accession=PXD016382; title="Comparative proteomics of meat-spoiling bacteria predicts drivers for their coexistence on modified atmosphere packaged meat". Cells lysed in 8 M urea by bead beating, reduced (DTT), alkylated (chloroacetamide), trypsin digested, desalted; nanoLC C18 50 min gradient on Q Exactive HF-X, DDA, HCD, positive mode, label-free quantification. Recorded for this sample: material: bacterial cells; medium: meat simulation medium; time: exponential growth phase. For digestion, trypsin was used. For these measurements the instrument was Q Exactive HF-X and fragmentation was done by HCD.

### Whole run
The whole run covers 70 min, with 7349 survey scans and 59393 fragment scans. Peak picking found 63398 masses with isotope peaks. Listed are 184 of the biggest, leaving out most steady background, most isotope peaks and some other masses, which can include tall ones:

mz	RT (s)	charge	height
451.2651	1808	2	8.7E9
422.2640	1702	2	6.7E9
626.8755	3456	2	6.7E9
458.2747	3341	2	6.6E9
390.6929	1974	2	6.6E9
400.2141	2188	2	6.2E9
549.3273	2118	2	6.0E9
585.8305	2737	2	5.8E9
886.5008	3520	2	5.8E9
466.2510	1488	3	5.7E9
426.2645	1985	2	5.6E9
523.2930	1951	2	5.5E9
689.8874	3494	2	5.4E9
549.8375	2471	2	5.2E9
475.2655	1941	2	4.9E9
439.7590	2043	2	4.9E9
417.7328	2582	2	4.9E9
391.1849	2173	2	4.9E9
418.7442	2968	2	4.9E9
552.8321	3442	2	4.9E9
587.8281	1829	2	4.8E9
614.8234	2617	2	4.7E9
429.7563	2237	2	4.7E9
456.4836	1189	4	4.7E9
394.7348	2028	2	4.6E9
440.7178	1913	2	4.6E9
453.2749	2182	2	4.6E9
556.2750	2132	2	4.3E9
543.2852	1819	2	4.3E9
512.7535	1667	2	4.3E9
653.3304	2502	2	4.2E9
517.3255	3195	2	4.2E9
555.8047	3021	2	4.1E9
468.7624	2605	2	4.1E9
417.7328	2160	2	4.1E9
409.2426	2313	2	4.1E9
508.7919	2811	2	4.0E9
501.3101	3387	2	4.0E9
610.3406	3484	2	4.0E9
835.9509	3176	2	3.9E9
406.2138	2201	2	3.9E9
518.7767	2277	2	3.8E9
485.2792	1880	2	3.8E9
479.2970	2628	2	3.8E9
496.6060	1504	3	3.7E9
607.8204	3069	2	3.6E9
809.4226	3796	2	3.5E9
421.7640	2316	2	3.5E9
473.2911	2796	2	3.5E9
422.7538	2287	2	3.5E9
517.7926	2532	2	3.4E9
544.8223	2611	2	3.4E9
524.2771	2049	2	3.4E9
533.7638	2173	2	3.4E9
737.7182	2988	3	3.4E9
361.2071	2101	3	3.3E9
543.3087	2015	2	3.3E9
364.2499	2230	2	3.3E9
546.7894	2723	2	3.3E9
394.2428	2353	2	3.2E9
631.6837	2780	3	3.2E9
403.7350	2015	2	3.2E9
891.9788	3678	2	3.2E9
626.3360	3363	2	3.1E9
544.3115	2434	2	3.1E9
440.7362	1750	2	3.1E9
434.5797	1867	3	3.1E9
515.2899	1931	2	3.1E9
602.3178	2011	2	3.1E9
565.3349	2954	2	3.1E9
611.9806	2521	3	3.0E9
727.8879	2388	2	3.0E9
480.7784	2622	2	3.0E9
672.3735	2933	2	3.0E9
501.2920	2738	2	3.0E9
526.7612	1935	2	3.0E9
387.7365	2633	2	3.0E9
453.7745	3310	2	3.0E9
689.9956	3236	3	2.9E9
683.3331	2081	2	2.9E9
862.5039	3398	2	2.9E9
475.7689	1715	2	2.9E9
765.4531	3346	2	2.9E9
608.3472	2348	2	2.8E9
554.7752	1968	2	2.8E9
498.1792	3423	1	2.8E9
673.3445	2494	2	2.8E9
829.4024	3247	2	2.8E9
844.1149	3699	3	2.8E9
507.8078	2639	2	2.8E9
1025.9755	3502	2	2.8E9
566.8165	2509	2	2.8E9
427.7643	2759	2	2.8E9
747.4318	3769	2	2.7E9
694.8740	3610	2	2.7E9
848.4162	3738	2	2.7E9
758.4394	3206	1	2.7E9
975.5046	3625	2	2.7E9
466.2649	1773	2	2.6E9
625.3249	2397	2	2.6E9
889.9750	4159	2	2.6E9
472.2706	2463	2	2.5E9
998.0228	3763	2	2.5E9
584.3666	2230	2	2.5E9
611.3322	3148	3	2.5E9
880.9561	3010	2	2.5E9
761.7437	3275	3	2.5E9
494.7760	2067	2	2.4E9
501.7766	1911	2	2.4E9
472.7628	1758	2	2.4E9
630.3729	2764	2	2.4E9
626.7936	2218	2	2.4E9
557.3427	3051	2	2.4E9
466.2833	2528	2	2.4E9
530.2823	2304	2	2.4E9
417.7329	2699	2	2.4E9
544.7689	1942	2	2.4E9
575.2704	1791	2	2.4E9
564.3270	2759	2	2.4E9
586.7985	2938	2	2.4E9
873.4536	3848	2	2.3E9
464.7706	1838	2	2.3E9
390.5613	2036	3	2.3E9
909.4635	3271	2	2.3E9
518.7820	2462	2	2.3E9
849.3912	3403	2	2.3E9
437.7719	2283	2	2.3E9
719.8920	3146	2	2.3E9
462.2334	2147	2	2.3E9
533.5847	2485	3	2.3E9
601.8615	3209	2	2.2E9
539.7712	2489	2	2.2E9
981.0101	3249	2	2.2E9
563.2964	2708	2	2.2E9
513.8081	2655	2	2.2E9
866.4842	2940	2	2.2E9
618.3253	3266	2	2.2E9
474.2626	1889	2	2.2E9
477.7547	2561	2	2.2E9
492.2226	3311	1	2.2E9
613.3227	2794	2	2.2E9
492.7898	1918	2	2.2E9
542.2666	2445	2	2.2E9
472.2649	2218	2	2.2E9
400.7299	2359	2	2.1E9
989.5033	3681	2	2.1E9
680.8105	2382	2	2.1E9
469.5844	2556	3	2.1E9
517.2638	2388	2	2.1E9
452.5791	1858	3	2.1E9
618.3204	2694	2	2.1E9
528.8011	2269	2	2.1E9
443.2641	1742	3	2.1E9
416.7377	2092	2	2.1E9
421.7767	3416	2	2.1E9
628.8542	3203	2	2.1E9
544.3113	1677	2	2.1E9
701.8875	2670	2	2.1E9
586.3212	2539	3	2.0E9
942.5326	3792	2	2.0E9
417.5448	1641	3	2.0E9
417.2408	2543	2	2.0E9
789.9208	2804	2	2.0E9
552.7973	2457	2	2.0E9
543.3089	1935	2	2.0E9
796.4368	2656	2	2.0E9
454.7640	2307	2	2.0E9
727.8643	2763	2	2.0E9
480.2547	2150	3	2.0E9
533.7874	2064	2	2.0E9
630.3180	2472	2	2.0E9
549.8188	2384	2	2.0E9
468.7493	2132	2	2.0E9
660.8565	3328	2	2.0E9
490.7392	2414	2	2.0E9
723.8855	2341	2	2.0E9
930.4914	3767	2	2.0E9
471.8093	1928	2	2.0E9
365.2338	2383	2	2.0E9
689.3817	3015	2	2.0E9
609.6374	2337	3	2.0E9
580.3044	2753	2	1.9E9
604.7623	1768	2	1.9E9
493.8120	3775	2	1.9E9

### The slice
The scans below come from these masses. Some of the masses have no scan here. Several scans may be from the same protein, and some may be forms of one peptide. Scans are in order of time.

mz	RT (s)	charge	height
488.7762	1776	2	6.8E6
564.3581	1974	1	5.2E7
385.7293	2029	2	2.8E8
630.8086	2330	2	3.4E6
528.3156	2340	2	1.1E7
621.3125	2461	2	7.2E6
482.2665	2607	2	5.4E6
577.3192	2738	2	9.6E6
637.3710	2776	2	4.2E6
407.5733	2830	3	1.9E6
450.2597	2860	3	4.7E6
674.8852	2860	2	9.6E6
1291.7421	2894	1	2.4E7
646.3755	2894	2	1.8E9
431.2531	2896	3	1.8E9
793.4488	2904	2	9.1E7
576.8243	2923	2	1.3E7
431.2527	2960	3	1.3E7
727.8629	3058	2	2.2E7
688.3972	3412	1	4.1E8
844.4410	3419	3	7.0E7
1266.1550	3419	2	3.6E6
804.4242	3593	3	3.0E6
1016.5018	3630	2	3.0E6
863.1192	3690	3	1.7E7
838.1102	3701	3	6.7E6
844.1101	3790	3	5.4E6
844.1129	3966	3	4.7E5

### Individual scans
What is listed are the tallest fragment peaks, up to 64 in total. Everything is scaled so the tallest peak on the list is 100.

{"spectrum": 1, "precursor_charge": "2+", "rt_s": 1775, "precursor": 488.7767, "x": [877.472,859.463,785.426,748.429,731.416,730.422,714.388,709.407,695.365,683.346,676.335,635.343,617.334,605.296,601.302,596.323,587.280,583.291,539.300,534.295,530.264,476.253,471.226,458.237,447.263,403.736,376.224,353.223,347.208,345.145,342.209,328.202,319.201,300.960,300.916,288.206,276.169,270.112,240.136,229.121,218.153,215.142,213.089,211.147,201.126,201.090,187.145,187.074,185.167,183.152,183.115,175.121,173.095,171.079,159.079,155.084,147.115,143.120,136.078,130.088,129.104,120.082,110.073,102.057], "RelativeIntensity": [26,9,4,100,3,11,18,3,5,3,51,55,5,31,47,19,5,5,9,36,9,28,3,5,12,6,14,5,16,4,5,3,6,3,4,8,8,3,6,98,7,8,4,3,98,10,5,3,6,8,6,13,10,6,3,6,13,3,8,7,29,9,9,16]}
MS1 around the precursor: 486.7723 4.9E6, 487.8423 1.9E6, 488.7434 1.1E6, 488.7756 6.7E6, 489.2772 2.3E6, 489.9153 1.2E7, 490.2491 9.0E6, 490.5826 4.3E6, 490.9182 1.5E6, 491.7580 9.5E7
Fragment assignments:
147.115 → y1
218.153 → y2
319.201 → y3
376.224 → y4
447.263 → y5
534.295 → y6
635.343 → y7
748.429 → y8
877.472 → y9
229.121 → b2
342.209 → b3
129.104 → y1-H2O
130.088 → y1-NH3
617.334 → y7-H2O
730.422 → y8-H2O
859.463 → y9-H2O
201.126 → a2
155.084 → int(TA-H2O)
159.079 → int(SA)
173.095 → int(TA)
187.145 → int(LT-CO)
215.142 → int(LT)
102.057 → Imm-E
Leading candidate: VELTSAGTAK (prob. 99%)
Source protein: Large ribosomal subunit protein bL12 (rplL, A0A9Q3SVM8)

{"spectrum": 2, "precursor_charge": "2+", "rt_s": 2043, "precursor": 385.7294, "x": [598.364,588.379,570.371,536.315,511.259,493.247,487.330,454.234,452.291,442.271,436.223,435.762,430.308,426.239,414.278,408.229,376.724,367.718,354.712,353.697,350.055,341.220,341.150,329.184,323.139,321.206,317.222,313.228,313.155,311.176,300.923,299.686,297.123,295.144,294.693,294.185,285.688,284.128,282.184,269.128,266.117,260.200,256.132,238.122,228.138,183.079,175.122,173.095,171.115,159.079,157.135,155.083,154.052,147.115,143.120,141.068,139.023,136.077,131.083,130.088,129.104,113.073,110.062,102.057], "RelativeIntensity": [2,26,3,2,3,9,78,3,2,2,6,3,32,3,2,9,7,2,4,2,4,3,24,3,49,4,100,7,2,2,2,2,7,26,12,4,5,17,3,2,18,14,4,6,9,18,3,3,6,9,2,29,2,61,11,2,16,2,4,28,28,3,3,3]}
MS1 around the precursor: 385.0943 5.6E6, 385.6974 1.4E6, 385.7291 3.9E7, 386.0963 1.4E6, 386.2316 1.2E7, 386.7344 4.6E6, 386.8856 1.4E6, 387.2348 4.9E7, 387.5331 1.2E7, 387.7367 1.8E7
Fragment assignments: nothing assigned
Leading candidate: no reliable match

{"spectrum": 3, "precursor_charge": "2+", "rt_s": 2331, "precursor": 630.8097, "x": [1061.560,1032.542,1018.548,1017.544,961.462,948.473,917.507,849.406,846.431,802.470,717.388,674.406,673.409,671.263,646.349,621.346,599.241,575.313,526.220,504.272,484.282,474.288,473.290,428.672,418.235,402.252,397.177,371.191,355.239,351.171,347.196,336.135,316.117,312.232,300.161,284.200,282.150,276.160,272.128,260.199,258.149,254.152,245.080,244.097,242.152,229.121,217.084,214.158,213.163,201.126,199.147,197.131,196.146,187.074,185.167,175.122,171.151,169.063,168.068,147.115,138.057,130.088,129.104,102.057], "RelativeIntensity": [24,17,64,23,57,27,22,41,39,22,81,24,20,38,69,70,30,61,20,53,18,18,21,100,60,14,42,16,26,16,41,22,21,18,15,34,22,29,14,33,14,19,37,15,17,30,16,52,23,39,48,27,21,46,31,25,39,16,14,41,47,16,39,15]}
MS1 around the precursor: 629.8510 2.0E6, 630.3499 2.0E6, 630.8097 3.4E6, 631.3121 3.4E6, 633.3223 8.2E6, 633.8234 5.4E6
Fragment assignments:
147.115 → y1
260.199 → y2
504.272 → y4
575.313 → y5
646.349 → y6
717.388 → y7
846.431 → y8
961.462 → y9
187.074 → b2
300.161 → b3
129.104 → y1-H2O
130.088 → y1-NH3
169.063 → b2-H2O
282.150 → b3-H2O
397.177 → b4-H2O
526.220 → b5-H2O
102.057 → a1
272.128 → int(EAA)
316.117 → int(DEA)
Leading candidate: EGLDEAAAN(deam)ELK (prob. 95%)
Source protein: Large ribosomal subunit protein bL12 (rplL, A0A9Q3SVM8)

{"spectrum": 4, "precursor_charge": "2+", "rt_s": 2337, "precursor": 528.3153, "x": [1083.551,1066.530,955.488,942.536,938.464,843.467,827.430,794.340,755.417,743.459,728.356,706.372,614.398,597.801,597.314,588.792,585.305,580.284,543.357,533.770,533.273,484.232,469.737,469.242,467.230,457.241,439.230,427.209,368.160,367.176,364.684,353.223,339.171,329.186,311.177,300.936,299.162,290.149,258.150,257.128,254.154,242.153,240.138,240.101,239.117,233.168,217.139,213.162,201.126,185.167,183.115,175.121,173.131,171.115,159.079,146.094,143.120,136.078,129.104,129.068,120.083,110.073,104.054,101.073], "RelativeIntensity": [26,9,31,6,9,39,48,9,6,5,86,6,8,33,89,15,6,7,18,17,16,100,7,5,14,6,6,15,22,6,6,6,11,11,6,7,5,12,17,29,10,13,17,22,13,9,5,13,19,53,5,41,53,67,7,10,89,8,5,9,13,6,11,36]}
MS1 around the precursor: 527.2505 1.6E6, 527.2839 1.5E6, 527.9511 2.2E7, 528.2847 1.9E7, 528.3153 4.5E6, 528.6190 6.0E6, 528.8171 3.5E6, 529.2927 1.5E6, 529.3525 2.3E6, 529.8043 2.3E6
Fragment assignments:
543.357 → y5
614.398 → y6
843.467 → y8
942.536 → y9
213.162 → b2
129.104 → y1-H2O
185.167 → a2
Leading candidate: LVDNAPSIVK (prob. 70%)
Source protein: Large ribosomal subunit protein bL12 (rplL, A0A9Q3SVM8), if the peptide is right

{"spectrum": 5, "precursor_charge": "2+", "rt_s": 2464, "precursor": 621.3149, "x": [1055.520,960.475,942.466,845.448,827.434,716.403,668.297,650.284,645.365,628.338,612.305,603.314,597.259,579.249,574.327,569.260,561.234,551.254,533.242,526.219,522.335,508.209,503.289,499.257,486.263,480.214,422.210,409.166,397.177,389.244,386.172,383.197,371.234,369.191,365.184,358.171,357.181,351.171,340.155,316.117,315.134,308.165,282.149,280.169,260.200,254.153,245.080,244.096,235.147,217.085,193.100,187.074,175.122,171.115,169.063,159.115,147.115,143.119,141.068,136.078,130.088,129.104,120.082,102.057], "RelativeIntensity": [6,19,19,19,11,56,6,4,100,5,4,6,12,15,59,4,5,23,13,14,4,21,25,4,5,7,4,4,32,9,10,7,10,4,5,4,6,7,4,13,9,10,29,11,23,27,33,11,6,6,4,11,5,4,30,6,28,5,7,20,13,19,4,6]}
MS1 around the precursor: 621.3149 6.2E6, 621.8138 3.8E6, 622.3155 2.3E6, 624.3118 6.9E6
Against scan 3, the neutral mass is about 18.99 Da lighter. Shared peaks include that scan's b2, y1 and y2. Moved by the same mass: that scan's y9 to 942.466.
Fragment assignments:
147.115 → y1
260.200 → y2
389.244 → y3
503.289 → y4
574.327 → y5
645.365 → y6
716.403 → y7
845.448 → y8
942.466 → y9
187.074 → b2
397.177 → b4
526.219 → b5
597.259 → b6
668.297 → b7
129.104 → y1-H2O
130.088 → y1-NH3
371.234 → y3-H2O
486.263 → y4-NH3
628.338 → y6-NH3
827.434 → y8-H2O
169.063 → b2-H2O
282.149 → b3-H2O
508.209 → b5-H2O
579.249 → b6-H2O
650.284 → b7-H2O
102.057 → a1
569.260 → a6
612.305 → prec-H2O(2+)
143.119 → int(GL-CO)
171.115 → int(GL)
244.096 → int(NE)
315.134 → int(ANE)
340.155 → int(LD(-h2o)E)
357.181 → int(NEL)
386.172 → int(AANE)
Leading candidate: EGLD(-h2o)EAAANELK (prob. 70%); E(-h2o)GLDEAAANELK (prob. 10%)
Source protein: Large ribosomal subunit protein bL12 (rplL, A0A9Q3SVM8), if the peptide is right

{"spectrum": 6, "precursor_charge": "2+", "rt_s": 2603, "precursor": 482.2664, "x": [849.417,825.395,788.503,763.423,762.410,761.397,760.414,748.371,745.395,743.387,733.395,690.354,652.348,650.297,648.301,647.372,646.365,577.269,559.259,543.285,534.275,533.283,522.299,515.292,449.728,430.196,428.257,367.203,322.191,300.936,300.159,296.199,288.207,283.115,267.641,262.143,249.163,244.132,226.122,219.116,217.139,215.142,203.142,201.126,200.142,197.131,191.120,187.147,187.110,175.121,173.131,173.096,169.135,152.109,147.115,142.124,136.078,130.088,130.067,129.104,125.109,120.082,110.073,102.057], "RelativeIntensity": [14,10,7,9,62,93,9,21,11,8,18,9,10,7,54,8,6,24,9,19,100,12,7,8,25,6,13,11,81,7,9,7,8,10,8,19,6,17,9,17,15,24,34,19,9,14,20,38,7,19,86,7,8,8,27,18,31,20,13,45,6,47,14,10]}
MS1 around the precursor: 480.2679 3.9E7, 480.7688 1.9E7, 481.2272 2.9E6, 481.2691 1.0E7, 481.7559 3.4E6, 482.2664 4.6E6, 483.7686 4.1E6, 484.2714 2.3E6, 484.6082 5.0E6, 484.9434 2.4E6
Fragment assignments:
203.142 → y2
219.116 → b2
577.269 → b5
648.301 → b6
761.397 → b7
559.259 → b5-H2O
743.387 → b7-H2O
191.120 → a2
733.395 → a7
300.159 → int(DAI)
428.257 → int(KDAI)
430.196 → int(DKDA)
120.082 → Imm-F
Leading candidate: AFDKDAIIA (prob. 95%)
Source protein: Large ribosomal subunit protein bL12 (rplL, A0A9Q3SVM8)

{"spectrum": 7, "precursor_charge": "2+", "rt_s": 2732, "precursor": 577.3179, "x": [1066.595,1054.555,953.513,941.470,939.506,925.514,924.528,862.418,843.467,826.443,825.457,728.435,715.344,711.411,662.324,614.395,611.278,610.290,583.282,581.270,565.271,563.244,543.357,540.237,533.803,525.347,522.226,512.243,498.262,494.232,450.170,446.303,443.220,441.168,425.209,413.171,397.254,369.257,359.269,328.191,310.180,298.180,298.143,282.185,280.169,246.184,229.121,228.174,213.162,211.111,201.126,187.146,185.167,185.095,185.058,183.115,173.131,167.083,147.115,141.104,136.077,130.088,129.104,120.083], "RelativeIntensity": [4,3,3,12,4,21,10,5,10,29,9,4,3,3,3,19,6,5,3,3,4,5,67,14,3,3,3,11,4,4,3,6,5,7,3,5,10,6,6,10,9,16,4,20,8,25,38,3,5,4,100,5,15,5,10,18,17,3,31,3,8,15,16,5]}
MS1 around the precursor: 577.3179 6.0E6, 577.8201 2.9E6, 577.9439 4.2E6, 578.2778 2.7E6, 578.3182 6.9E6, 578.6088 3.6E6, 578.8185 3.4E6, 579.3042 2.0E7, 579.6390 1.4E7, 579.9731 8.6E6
Fragment assignments:
147.115 → y1
246.184 → y2
359.269 → y3
446.303 → y4
543.357 → y5
614.395 → y6
711.411 → y7
826.443 → y8
925.514 → y9
229.121 → b2
328.191 → b3
443.220 → b4
540.237 → b5
611.278 → b6
129.104 → y1-H2O
130.088 → y1-NH3
228.174 → y2-H2O
525.347 → y5-H2O
211.111 → b2-H2O
310.180 → b3-H2O
425.209 → b4-H2O
522.226 → b5-H2O
201.126 → a2
512.243 → a5
583.282 → a6
167.083 → int(PS-H2O)
185.095 → int(PS)
185.167 → int(LV-CO)
213.162 → int(LV)
280.169 → int(PSI-H2O)
298.180 → int(PSI)
Leading candidate: DLVDN(-nh3)APSIVK (prob. 75%)
Source protein: Large ribosomal subunit protein bL12 (rplL, A0A9Q3SVM8), if the peptide is right

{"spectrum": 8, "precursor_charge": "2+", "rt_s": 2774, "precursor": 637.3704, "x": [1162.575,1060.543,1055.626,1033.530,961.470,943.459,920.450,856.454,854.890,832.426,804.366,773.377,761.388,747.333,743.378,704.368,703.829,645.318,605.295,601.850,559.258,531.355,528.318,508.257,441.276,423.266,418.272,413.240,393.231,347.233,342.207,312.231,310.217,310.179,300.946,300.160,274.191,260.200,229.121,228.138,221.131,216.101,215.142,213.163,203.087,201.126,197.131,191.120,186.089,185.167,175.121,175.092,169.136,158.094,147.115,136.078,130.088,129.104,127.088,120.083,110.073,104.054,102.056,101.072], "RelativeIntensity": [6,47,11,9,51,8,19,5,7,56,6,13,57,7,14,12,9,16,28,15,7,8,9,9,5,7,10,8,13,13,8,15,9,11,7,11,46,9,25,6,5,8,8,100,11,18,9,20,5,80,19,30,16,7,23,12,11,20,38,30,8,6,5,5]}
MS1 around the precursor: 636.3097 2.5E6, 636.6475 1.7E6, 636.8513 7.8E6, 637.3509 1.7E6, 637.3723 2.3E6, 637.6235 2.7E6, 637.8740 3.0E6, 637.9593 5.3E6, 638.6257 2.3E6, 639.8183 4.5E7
Fragment assignments:
147.115 → y1
260.200 → y2
347.233 → y3
418.272 → y4
531.355 → y5
1055.626 → y10
528.318 → y10(2+)
601.850 → y11(2+)
559.258 → b5
743.378 → b7
856.454 → b8
129.104 → y1-H2O
130.088 → y1-NH3
191.120 → a2
120.083 → Imm-F
Leading candidate: AFDKD(-h2o)AIIASLK (prob. 55%); AFD(-h2o)KDAIIASLK (prob. 35%)
Source protein: Large ribosomal subunit protein bL12 (rplL, A0A9Q3SVM8)

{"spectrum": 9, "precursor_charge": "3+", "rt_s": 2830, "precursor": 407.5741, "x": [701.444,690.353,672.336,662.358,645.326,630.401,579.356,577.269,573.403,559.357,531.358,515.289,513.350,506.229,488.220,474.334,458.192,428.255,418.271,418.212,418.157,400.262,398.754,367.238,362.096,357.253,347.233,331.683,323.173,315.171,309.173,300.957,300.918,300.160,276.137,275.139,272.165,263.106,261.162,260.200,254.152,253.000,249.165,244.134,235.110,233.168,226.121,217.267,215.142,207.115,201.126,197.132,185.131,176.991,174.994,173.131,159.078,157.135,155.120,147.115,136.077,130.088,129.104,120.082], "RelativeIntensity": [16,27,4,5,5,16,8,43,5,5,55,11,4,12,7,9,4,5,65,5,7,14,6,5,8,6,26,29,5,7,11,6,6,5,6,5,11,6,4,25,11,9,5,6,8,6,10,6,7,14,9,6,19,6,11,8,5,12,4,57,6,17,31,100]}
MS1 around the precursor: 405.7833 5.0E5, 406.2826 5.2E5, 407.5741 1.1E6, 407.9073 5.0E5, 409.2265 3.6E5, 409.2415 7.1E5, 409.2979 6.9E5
Fragment assignments:
147.115 → y1
260.200 → y2
347.233 → y3
418.271 → y4
531.358 → y5
263.106 → b2
506.229 → b4
577.269 → b5
690.353 → b6
129.104 → y1-H2O
130.088 → y1-NH3
400.262 → y4-H2O
201.126 → y4-NH3(2+)
513.350 → y5-H2O
488.220 → b4-H2O
235.110 → a2
662.358 → a6
157.135 → int(AI-CO)
159.078 → int(AS)
185.131 → int(AI)
244.134 → int(DK)
254.152 → int(IAS-H2O)
272.165 → int(IAS)
300.160 → int(DAI)
315.171 → int(KDA)
428.255 → int(KDAI)
120.082 → Imm-F
Leading candidate: FDKDAIIASLK (prob. 99%)
Source protein: Large ribosomal subunit protein bL12 (rplL, A0A9Q3SVM8)

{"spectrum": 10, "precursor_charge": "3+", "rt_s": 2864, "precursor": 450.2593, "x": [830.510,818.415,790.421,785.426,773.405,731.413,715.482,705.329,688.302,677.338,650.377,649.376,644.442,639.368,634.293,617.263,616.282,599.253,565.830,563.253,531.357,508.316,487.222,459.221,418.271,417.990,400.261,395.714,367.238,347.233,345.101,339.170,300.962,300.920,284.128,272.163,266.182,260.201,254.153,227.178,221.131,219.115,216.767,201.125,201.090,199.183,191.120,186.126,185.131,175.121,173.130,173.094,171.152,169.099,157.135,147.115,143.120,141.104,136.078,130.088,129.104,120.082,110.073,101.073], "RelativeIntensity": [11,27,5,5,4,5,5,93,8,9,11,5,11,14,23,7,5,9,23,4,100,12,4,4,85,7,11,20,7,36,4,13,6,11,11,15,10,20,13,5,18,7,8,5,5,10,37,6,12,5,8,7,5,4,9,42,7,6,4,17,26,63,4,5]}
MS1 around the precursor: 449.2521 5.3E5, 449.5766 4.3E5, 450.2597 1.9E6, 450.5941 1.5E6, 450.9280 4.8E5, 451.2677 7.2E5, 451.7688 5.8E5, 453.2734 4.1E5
Relative to scan 9, this peptide measures about 128.06 Da heavier. Shared peaks include that scan's y1, y2, y3, y4 and y5. Moved by the same mass: that scan's b4 to 634.293 (b5 here), b5 to 705.329 (b6 here), b6 to 818.415 (b7 here).
Fragment assignments:
147.115 → y1
260.201 → y2
347.233 → y3
418.271 → y4
531.357 → y5
266.182 → y5(2+)
644.442 → y6
715.482 → y7
830.510 → y8
508.316 → y9(2+)
565.830 → y10(2+)
639.368 → y11(2+)
219.115 → b2
634.293 → b5
705.329 → b6
818.415 → b7
129.104 → y1-H2O
130.088 → y1-NH3
400.261 → y4-H2O
201.125 → y4-NH3(2+)
616.282 → b5-H2O
617.263 → b5-NH3
688.302 → b6-NH3
191.120 → a2
677.338 → a6
790.421 → a7
157.135 → int(AI-CO)
185.131 → int(AI)
199.183 → int(II-CO)
227.178 → int(II)
254.153 → int(IAS-H2O)
272.163 → int(IAS)
487.222 → int(DK(cam)DA)
563.253 → int(FDK(cam)D)
120.082 → Imm-F
Leading candidate: AFDK(cam)DAIIASLK (prob. 80%)
Source protein: Large ribosomal subunit protein bL12 (rplL, A0A9Q3SVM8), if the peptide is right

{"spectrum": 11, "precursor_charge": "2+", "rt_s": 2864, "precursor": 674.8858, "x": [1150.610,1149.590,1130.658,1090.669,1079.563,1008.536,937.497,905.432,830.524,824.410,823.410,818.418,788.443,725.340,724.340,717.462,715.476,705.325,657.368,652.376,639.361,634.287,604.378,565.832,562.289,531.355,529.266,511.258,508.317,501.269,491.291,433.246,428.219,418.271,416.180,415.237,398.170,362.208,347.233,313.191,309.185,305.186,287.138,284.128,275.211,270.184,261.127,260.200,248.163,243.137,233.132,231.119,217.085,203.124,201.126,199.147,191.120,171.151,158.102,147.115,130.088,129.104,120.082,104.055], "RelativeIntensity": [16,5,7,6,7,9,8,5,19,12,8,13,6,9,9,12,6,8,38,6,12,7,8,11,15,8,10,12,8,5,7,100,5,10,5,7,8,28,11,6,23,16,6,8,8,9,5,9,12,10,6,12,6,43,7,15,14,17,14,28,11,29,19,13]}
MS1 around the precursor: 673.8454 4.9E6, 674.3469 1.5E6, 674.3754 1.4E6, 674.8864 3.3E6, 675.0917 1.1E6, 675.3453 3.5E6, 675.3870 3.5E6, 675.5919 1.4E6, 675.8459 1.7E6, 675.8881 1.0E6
Fragment assignments:
147.115 → y1
260.200 → y2
347.233 → y3
418.271 → y4
531.355 → y5
715.476 → y7
508.317 → y9(2+)
1130.658 → y10
565.832 → y10(2+)
639.361 → y11(2+)
634.287 → b5
705.325 → b6
818.418 → b7
129.104 → y1-H2O
130.088 → y1-NH3
191.120 → a2
416.180 → int(DK(cam)D)
120.082 → Imm-F
Leading candidate: AFDK(cam)DAIIASLK (prob. 45%); AFDKD(cam)AIIASLK (prob. 25%)
Source protein: Large ribosomal subunit protein bL12 (rplL, A0A9Q3SVM8), if the peptide is right

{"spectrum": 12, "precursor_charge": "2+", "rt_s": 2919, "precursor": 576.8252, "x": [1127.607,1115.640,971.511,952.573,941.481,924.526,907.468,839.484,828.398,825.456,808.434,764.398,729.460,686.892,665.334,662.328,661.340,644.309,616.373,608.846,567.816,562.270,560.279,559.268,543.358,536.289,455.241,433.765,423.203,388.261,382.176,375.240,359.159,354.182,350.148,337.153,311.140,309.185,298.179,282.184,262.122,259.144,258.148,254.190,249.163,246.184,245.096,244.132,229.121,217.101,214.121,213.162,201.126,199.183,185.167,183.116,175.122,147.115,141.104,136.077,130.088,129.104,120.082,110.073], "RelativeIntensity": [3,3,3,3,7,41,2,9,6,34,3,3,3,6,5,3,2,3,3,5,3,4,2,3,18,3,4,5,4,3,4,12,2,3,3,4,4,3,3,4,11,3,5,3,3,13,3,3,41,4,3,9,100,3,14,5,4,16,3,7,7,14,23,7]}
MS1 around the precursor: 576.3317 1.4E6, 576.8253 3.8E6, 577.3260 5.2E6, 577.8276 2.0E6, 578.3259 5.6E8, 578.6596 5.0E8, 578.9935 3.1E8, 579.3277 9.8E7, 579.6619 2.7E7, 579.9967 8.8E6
Fragment assignments:
147.115 → y1
246.184 → y2
543.358 → y5
825.456 → y8
924.526 → y9
229.121 → b2
907.468 → b9
129.104 → y1-H2O
130.088 → y1-NH3
808.434 → y8-NH3
201.126 → a2
567.816 → prec-H2O(2+)
185.167 → int(LV-CO)
213.162 → int(LV)
298.179 → int(PSI)
311.140 → int(VD(-h2o)N)
382.176 → int(VD(-h2o)NA)
Leading candidate: DLVD(-h2o)NAPSIVK (prob. 85%)
Source protein: Large ribosomal subunit protein bL12 (rplL, A0A9Q3SVM8)

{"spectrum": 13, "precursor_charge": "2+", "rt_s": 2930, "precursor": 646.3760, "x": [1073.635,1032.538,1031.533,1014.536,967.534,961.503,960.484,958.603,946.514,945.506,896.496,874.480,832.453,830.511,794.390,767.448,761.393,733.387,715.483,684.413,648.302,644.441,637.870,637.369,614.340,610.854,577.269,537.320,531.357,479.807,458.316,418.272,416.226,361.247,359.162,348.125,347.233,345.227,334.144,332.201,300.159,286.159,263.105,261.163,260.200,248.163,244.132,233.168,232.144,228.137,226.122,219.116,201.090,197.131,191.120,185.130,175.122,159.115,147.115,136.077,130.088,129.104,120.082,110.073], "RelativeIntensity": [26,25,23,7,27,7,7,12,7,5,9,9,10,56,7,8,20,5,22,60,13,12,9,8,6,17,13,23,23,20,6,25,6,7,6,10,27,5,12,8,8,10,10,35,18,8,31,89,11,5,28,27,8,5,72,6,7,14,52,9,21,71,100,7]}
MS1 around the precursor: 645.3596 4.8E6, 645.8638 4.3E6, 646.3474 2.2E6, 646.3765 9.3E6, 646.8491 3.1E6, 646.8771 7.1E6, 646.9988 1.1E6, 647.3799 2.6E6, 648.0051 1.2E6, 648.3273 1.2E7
Relative to scan 9, this peptide measures about 71.04 Da heavier. The peaks in common include that scan's y1, y2, y3, y4 and y5. Shifted by that mass: scan 9's b2 to 334.144 (b3 here), b4 to 577.269 (b5 here), b5 to 648.302 (b6 here), b6 to 761.393 (b7 here).
Fragment assignments:
147.115 → y1
260.200 → y2
347.233 → y3
418.272 → y4
531.357 → y5
644.441 → y6
715.483 → y7
830.511 → y8
958.603 → y9
479.807 → y9(2+)
1073.635 → y10
537.320 → y10(2+)
610.854 → y11(2+)
219.116 → b2
334.144 → b3
577.269 → b5
648.302 → b6
761.393 → b7
874.480 → b8
129.104 → y1-H2O
130.088 → y1-NH3
1014.536 → b10-H2O
191.120 → a2
637.369 → prec-H2O(2+)
185.130 → int(AI)
244.132 → int(DK)
263.105 → int(FD)
300.159 → int(DAI)
359.162 → int(DKD)
120.082 → Imm-F
637.870 → prec-H2O(2+) iso1
Leading candidate: AFDKDAIIASLK (prob. 99%)
Source protein: Large ribosomal subunit protein bL12 (rplL, A0A9Q3SVM8)

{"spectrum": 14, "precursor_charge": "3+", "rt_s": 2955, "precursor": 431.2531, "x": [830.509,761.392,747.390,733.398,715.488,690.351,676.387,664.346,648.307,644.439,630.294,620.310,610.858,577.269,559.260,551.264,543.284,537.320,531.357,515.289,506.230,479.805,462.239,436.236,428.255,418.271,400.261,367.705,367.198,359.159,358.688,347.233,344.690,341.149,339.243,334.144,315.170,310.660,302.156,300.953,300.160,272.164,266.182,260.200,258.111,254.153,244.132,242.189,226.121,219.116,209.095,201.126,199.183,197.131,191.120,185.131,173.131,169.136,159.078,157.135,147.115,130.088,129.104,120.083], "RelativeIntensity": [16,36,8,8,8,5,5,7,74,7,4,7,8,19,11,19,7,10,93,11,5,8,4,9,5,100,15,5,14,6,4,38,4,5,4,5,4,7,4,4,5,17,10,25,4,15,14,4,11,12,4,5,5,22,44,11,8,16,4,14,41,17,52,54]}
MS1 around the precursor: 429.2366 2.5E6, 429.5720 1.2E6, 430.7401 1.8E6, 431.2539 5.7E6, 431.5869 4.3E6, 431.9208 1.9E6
The same neutral mass as scan 13, at another charge and at about the same time. Recurring here: that scan's y3, y4, y5, y6, y8, y9(2+), y10(2+) and y11(2+).
Fragment assignments:
147.115 → y1
260.200 → y2
347.233 → y3
418.271 → y4
531.357 → y5
266.182 → y5(2+)
644.439 → y6
830.509 → y8
479.805 → y9(2+)
537.320 → y10(2+)
610.858 → y11(2+)
219.116 → b2
334.144 → b3
462.239 → b4
577.269 → b5
648.307 → b6
761.392 → b7
129.104 → y1-H2O
130.088 → y1-NH3
242.189 → y2-H2O
400.261 → y4-H2O
201.126 → y4-NH3(2+)
559.260 → b5-H2O
630.294 → b6-H2O
191.120 → a2
620.310 → a6
733.398 → a7
157.135 → int(AI-CO)
159.078 → int(AS)
185.131 → int(AI)
244.132 → int(DK)
254.153 → int(IAS-H2O)
272.164 → int(IAS)
300.160 → int(DAI)
315.170 → int(KDA)
359.159 → int(DKD)
428.255 → int(KDAI)
506.230 → int(FDKD)
120.083 → Imm-F
Leading candidate: AFDKDAIIASLK (prob. 99%)
Source protein: Large ribosomal subunit protein bL12 (rplL, A0A9Q3SVM8)

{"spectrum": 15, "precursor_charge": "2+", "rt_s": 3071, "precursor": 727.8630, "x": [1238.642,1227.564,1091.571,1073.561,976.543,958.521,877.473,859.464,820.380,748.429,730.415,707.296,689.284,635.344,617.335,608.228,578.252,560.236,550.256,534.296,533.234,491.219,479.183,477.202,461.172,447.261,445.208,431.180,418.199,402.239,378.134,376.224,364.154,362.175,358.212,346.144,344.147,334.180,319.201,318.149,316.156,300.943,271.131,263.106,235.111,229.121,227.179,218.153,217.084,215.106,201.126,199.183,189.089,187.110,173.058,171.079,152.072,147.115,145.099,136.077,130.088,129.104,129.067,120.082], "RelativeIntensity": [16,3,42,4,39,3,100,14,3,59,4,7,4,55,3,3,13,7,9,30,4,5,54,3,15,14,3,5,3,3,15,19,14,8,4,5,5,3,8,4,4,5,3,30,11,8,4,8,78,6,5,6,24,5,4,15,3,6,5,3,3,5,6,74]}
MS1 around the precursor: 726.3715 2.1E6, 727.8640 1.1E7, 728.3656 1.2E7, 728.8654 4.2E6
Against scan 1, the neutral mass is about 478.17 Da heavier. Recurring here: that scan's y2, y3, y4, y5, y6, y7, y8 and y9. Moved by the same mass: that scan's b2 to 707.296 (b6 here), b3 to 820.380 (b7 here).
Fragment assignments:
147.115 → y1
218.153 → y2
319.201 → y3
376.224 → y4
447.261 → y5
534.296 → y6
635.344 → y7
748.429 → y8
877.473 → y9
976.543 → y10
1091.571 → y11
1238.642 → y12
217.084 → b2
364.154 → b3
479.183 → b4
578.252 → b5
707.296 → b6
820.380 → b7
129.104 → y1-H2O
130.088 → y1-NH3
201.126 → y2-NH3
358.212 → y4-H2O
617.335 → y7-H2O
730.415 → y8-H2O
859.464 → y9-H2O
1073.561 → y11-H2O
346.144 → b3-H2O
461.172 → b4-H2O
560.236 → b5-H2O
689.284 → b6-H2O
189.089 → a2
550.256 → a5
129.067 → int(AG)
187.110 → int(DV-CO)
215.106 → int(DV)
229.121 → int(VE)
235.111 → int(DF-CO)
263.106 → int(DF)
344.147 → int(DVE)
362.175 → int(FDV)
378.134 → int(DFD)
477.202 → int(DFDV)
491.219 → int(FDVE)
120.082 → Imm-F
Leading candidate: TDFDVELTSAGTAK (prob. 99%)
Source protein: Large ribosomal subunit protein bL12 (rplL, A0A9Q3SVM8)

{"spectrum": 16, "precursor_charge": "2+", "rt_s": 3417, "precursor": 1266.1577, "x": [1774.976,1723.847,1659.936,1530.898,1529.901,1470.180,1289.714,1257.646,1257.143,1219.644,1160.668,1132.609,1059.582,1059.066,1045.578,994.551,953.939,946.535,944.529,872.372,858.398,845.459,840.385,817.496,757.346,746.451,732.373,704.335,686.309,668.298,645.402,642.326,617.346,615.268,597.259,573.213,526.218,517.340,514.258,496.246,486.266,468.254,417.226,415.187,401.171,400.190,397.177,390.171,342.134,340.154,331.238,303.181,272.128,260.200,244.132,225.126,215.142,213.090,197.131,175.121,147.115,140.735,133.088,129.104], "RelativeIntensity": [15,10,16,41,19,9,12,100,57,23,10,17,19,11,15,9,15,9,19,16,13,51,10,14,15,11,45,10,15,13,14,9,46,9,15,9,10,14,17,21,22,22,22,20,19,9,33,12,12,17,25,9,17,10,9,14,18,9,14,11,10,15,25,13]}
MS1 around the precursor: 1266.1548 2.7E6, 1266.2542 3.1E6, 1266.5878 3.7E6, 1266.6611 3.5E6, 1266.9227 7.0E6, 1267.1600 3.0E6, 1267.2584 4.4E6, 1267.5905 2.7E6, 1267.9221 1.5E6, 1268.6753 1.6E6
Compared with scan 3, this peptide measures about 1270.70 Da heavier. Shared peaks include that scan's y1 and y2. Moved by the same mass: scan 3's y4 to 1774.976 (y17 here).
Fragment assignments:
147.115 → y1
260.200 → y2
331.238 → y3
517.340 → y5
645.402 → y7
746.451 → y8
817.496 → y9
946.535 → y10
1160.668 → y12
1289.714 → y13
1530.898 → y15
1659.936 → y16
1774.976 → y17
994.551 → y20(2+)
1059.066 → y21(2+)
415.187 → b4
615.268 → b6
686.309 → b7
757.346 → b8
872.372 → b9
129.104 → y1-H2O
397.177 → b4-H2O
526.218 → b5-H2O
597.259 → b6-H2O
668.298 → b7-H2O
1257.143 → prec-H2O(2+)
1257.646 → prec-NH3(2+)
197.131 → int(TL-H2O)
215.142 → int(TL)
272.128 → int(EAA)
Leading candidate: EGLDEAAAN(deam)ELKETLEATGASVALK (prob. 99%)
Source protein: Large ribosomal subunit protein bL12 (rplL, A0A9Q3SVM8)

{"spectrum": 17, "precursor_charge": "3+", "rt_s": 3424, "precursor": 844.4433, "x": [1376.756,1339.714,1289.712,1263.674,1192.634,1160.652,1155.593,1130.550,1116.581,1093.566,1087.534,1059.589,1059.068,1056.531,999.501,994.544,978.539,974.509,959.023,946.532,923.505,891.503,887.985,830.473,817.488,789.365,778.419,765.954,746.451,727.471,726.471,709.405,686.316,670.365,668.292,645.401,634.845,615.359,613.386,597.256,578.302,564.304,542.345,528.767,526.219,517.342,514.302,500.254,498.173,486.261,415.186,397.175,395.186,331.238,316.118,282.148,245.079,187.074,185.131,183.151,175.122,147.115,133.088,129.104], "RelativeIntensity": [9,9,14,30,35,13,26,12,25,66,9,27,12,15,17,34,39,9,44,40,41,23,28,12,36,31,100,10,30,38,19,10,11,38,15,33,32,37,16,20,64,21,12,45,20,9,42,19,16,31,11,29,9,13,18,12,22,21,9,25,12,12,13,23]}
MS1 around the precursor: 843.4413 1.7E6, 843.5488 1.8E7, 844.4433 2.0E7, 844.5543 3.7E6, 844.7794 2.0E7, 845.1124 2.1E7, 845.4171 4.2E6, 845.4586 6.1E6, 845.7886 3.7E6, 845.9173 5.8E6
The same neutral mass as scan 16, at another charge and at about the same time. Shared peaks include that scan's y5, y7, y8, y9, y10, y13, y20(2+) and y21(2+).
Fragment assignments:
147.115 → y1
331.238 → y3
517.342 → y5
645.401 → y7
746.451 → y8
817.488 → y9
946.532 → y10
1289.712 → y13
709.405 → y14(2+)
765.954 → y15(2+)
830.473 → y16(2+)
887.985 → y17(2+)
923.505 → y18(2+)
959.023 → y19(2+)
994.544 → y20(2+)
1059.068 → y21(2+)
1116.581 → y22(2+)
187.074 → b2
415.186 → b4
129.104 → y1-H2O
1192.634 → y24-H2O(2+)
282.148 → b3-H2O
397.175 → b4-H2O
526.219 → b5-H2O
597.256 → b6-H2O
668.292 → b7-H2O
316.118 → int(DEA)
486.261 → int(N(deam)ELK)
Leading candidate: EGLDEAAAN(deam)ELKETLEATGASVALK (prob. 99%)
Source protein: Large ribosomal subunit protein bL12 (rplL, A0A9Q3SVM8)

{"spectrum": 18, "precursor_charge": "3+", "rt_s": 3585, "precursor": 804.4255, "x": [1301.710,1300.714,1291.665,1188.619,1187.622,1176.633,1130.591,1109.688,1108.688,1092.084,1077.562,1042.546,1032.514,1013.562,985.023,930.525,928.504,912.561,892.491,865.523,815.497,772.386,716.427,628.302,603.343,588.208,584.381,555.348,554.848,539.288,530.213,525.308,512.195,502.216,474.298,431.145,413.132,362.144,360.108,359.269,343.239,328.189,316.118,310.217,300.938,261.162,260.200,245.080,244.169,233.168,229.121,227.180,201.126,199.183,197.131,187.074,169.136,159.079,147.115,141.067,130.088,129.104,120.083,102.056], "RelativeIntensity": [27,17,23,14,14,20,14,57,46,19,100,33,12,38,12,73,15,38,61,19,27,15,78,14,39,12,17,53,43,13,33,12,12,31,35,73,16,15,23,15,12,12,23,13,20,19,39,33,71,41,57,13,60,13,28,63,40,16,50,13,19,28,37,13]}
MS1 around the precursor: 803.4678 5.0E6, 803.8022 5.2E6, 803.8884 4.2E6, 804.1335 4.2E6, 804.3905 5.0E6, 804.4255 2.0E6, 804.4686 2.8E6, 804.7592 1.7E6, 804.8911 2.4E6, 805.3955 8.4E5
Fragment assignments:
147.115 → y1
260.200 → y2
1130.591 → y11
892.491 → y17(2+)
985.023 → y19(2+)
1042.546 → y20(2+)
1092.084 → y21(2+)
229.121 → b2
328.189 → b3
628.302 → b6
129.104 → y1-H2O
130.088 → y1-NH3
201.126 → a2
102.056 → Imm-E
Leading candidate: DLVDNAPSIVKEGLDEAAANELK (prob. 90%)
Source protein: Large ribosomal subunit protein bL12 (rplL, A0A9Q3SVM8)
Probable co-eluting peptide: ADEDVM(ox)DVLEDVIK, charge 2, m/z 803.89; its peaks: b2 187.074, b3 316.118, y3 359.269, b4 431.145, y4 474.298, b5 530.213, y5 603.343, y6 716.427, y7 815.497, y8 930.525, y9 1077.562, y10 1176.633, y11 1291.665

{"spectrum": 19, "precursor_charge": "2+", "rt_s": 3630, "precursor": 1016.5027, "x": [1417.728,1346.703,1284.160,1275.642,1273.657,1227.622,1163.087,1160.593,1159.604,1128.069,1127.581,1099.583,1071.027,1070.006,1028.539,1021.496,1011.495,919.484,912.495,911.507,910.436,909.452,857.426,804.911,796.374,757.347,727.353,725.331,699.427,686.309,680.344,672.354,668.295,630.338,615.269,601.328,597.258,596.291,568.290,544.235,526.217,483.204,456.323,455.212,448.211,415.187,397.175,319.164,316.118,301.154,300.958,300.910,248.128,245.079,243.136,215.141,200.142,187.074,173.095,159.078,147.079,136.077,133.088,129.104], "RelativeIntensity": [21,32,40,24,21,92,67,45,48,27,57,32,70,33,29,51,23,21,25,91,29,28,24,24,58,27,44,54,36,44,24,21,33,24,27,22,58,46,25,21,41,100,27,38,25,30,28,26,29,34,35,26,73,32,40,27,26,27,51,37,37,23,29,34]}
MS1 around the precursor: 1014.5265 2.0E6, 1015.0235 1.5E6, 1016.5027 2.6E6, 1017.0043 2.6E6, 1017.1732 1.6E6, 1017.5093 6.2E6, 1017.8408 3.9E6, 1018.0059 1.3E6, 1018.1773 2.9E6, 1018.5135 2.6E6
Relative to scan 16, the neutral mass is about 499.31 Da lighter. The peaks in common include scan 16's b4, b6, b7 and b8.
Fragment assignments:
147.079 → y2
248.128 → y3
319.164 → y4
448.211 → y5
919.484 → y9
1346.703 → y13
1417.728 → y14
187.074 → b2
415.187 → b4
544.235 → b5
615.269 → b6
686.309 → b7
757.347 → b8
857.426 → b16(2+)
301.154 → y4-H2O
397.175 → b4-H2O
526.217 → b5-H2O
597.258 → b6-H2O
668.295 → b7-H2O
727.353 → b14-H2O(2+)
159.078 → a2
316.118 → int(DEA)
Leading candidate: EGLDEAAANELKETLEATGA (prob. 99%)
Source protein: Large ribosomal subunit protein bL12 (rplL, A0A9Q3SVM8)

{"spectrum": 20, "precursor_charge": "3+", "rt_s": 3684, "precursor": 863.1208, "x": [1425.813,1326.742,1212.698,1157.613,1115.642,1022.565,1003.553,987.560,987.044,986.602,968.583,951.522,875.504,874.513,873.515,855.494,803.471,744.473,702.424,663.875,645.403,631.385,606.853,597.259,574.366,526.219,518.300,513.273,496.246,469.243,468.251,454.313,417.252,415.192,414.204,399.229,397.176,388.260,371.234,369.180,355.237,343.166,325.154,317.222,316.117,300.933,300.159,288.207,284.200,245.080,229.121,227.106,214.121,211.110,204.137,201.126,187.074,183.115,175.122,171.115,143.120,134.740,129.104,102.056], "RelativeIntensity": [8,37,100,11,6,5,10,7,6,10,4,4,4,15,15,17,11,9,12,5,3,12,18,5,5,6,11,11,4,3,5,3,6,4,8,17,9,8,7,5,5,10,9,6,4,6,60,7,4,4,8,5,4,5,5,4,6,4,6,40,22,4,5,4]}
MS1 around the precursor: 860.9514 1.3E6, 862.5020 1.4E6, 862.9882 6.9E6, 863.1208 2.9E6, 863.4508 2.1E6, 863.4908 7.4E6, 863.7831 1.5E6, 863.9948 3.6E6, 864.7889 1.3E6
Fragment assignments: nothing assigned
Leading candidate: no confident match

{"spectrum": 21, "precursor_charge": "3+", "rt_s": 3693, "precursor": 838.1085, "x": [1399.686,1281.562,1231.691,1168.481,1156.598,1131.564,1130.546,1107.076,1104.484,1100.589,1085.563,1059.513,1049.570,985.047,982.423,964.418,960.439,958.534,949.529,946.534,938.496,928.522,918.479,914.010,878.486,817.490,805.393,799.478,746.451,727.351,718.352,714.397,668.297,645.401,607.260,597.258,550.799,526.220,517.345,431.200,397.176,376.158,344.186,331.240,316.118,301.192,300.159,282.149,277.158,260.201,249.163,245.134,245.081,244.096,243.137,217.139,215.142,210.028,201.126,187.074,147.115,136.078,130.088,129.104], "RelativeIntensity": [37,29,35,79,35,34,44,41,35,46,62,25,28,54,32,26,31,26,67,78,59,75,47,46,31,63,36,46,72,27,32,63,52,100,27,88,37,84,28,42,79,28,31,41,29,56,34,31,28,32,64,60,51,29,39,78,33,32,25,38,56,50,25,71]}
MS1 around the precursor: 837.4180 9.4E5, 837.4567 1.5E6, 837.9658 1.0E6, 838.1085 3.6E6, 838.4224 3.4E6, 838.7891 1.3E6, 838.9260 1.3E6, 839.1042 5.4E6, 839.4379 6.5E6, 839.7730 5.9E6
Fragment assignments:
147.115 → y1
260.201 → y2
331.240 → y3
517.345 → y5
645.401 → y7
746.451 → y8
817.490 → y9
946.534 → y10
878.486 → y17(2+)
914.010 → y18(2+)
949.529 → y19(2+)
985.047 → y20(2+)
1049.570 → y21(2+)
1107.076 → y22(2+)
187.074 → b2
300.159 → b3
982.423 → b10
727.351 → b14(2+)
129.104 → y1-H2O
130.088 → y1-NH3
799.478 → y9-H2O
928.522 → y10-H2O
282.149 → b3-H2O
397.176 → b4-H2O
526.220 → b5-H2O
597.258 → b6-H2O
668.297 → b7-H2O
964.418 → b10-H2O
718.352 → b14-H2O(2+)
215.142 → int(TL)
243.137 → int(LE)
245.081 → int(DE)
316.118 → int(DEA)
344.186 → int(ETL)
Leading candidate: EGLDEAAANE(-h2o)LKETLEATGASVALK (prob. 45%); EGLDEAAANELKET(-h2o)LEATGASVALK (prob. 25%); EGLDEAAANELKE(-h2o)TLEATGASVALK (prob. 15%)
Source protein: Large ribosomal subunit protein bL12 (rplL, A0A9Q3SVM8)

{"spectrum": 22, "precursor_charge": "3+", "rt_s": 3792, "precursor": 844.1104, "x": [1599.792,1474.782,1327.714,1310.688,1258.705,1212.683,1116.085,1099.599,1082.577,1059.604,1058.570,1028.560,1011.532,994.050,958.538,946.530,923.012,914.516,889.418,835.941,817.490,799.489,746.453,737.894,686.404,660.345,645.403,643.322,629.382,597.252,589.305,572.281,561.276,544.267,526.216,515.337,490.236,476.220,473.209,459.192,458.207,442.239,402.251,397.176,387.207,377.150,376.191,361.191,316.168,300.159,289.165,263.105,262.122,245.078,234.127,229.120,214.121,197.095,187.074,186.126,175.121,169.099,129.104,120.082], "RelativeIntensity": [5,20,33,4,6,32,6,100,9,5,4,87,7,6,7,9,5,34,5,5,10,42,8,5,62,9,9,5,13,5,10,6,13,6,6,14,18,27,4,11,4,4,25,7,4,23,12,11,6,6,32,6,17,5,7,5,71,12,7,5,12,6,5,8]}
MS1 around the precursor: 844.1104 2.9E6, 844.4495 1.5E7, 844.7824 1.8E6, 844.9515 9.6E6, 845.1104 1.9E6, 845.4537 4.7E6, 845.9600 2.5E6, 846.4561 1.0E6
Against scan 16, the neutral mass is about 0.99 Da lighter. Shared peaks include that scan's y7, y8, y9 and y10. Shifted by that mass, divided by the ion's charge: scan 16's y20(2+) to 994.050, y21(2+) to 1058.570.
Fragment assignments:
645.403 → y7
746.453 → y8
817.490 → y9
946.530 → y10
923.012 → y18(2+)
958.538 → y19(2+)
994.050 → y20(2+)
1058.570 → y21(2+)
1116.085 → y22(2+)
187.074 → b2
300.159 → b3
129.104 → y1-H2O
397.176 → b4-H2O
526.216 → b5-H2O
597.252 → b6-H2O
Leading candidate: EGLDEAAANELKETLEATGASVALK (prob. 90%)
Source protein: Large ribosomal subunit protein bL12 (rplL, A0A9Q3SVM8)
Probable co-eluting peptide: VNFDLANDLGNLLNR, charge 2, m/z 844.45; its peaks: y1 175.121, b2 214.121, y2 289.165, b3 361.191, y3 402.251, b4 476.220, y4 515.337, b5 589.305, y5 629.382, b6 660.345, y6 686.404, y7 799.489, b8 889.418, y8 914.516, y9 1028.560, y10 1099.599, y11 1212.683, y12 1327.714, y13 1474.782

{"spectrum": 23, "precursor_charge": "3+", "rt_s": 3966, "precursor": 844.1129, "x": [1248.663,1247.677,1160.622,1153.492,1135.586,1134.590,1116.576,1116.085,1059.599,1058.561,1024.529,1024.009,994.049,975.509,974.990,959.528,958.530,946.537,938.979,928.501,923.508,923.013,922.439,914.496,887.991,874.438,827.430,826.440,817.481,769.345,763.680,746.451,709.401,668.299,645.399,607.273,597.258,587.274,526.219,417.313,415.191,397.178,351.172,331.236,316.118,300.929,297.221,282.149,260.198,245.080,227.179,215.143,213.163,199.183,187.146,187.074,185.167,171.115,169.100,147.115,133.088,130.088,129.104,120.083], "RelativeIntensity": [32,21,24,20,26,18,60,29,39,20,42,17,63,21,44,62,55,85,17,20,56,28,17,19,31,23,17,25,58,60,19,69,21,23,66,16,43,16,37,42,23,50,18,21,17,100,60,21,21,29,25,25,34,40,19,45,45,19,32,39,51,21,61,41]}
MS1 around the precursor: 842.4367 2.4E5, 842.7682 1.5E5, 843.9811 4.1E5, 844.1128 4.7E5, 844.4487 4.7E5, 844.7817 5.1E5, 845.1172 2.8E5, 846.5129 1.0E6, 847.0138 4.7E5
Same precursor as scan 22, but 3 min later. Shared peaks include scan 22's y8, y9, y10, y18(2+), y19(2+), y20(2+), y21(2+) and y22(2+).
Fragment assignments:
147.115 → y1
260.198 → y2
331.236 → y3
645.399 → y7
746.451 → y8
817.481 → y9
946.537 → y10
1059.599 → y11
709.401 → y14(2+)
923.013 → y18(2+)
958.530 → y19(2+)
994.049 → y20(2+)
1058.561 → y21(2+)
1116.085 → y22(2+)
187.074 → b2
415.191 → b4
129.104 → y1-H2O
130.088 → y1-NH3
928.501 → y10-H2O
914.496 → y18-NH3(2+)
282.149 → b3-H2O
397.178 → b4-H2O
526.219 → b5-H2O
597.258 → b6-H2O
668.299 → b7-H2O
316.118 → int(DEA)
923.508 → y18(2+) iso1
Leading candidate: EGLDEAAANELKETLEATGASVALK (prob. 99%)
Source protein: Large ribosomal subunit protein bL12 (rplL, A0A9Q3SVM8)

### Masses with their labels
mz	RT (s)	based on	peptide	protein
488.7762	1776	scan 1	VELTSAGTAK	rplL
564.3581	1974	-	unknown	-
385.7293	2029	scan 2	unknown	-
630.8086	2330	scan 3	EGLDEAAAN(deam)ELK	rplL
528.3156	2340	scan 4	LVDNAPSIVK (uncertain)	rplL, if the peptide is right
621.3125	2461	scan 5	EGLD(-h2o)EAAANELK (uncertain)	rplL, if the peptide is right
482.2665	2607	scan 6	AFDKDAIIA	rplL
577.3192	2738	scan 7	DLVDN(-nh3)APSIVK (uncertain)	rplL, if the peptide is right
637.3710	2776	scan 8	AFDKD(-h2o)AIIASLK (site uncertain)	rplL
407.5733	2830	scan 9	FDKDAIIASLK	rplL
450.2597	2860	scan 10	AFDK(cam)DAIIASLK (uncertain)	rplL, if the peptide is right
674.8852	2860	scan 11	AFDK(cam)DAIIASLK (only a guess)	rplL, if the peptide is right
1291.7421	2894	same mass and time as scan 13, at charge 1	AFDKDAIIASLK	rplL
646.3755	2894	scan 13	AFDKDAIIASLK	rplL
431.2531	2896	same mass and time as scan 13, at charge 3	AFDKDAIIASLK	rplL
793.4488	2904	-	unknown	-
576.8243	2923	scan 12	DLVD(-h2o)NAPSIVK	rplL
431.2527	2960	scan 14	AFDKDAIIASLK	rplL
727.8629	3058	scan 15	TDFDVELTSAGTAK	rplL
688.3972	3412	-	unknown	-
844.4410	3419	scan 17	EGLDEAAAN(deam)ELKETLEATGASVALK	rplL
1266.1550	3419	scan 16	EGLDEAAAN(deam)ELKETLEATGASVALK	rplL
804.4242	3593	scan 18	DLVDNAPSIVKEGLDEAAANELK	rplL
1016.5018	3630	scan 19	EGLDEAAANELKETLEATGA	rplL
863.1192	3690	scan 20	unknown	-
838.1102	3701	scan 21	EGLDEAAANE(-h2o)LKETLEATGASVALK (site uncertain)	rplL
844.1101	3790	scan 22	EGLDEAAANELKETLEATGASVALK	rplL
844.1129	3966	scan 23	EGLDEAAANELKETLEATGASVALK	rplL

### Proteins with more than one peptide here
- Scans 1, 3, 6, 8, 9, 12, 13, 14, 15, 16, 17, 18, 19, 21, 22 and 23: 10 peptides of Large ribosomal subunit protein bL12 (rplL, A0A9Q3SVM8). These scans cover residues 2-13, 53-66 and 86-121 of its 121 residues. Scans 4, 5, 7, 10 and 11 may belong here too.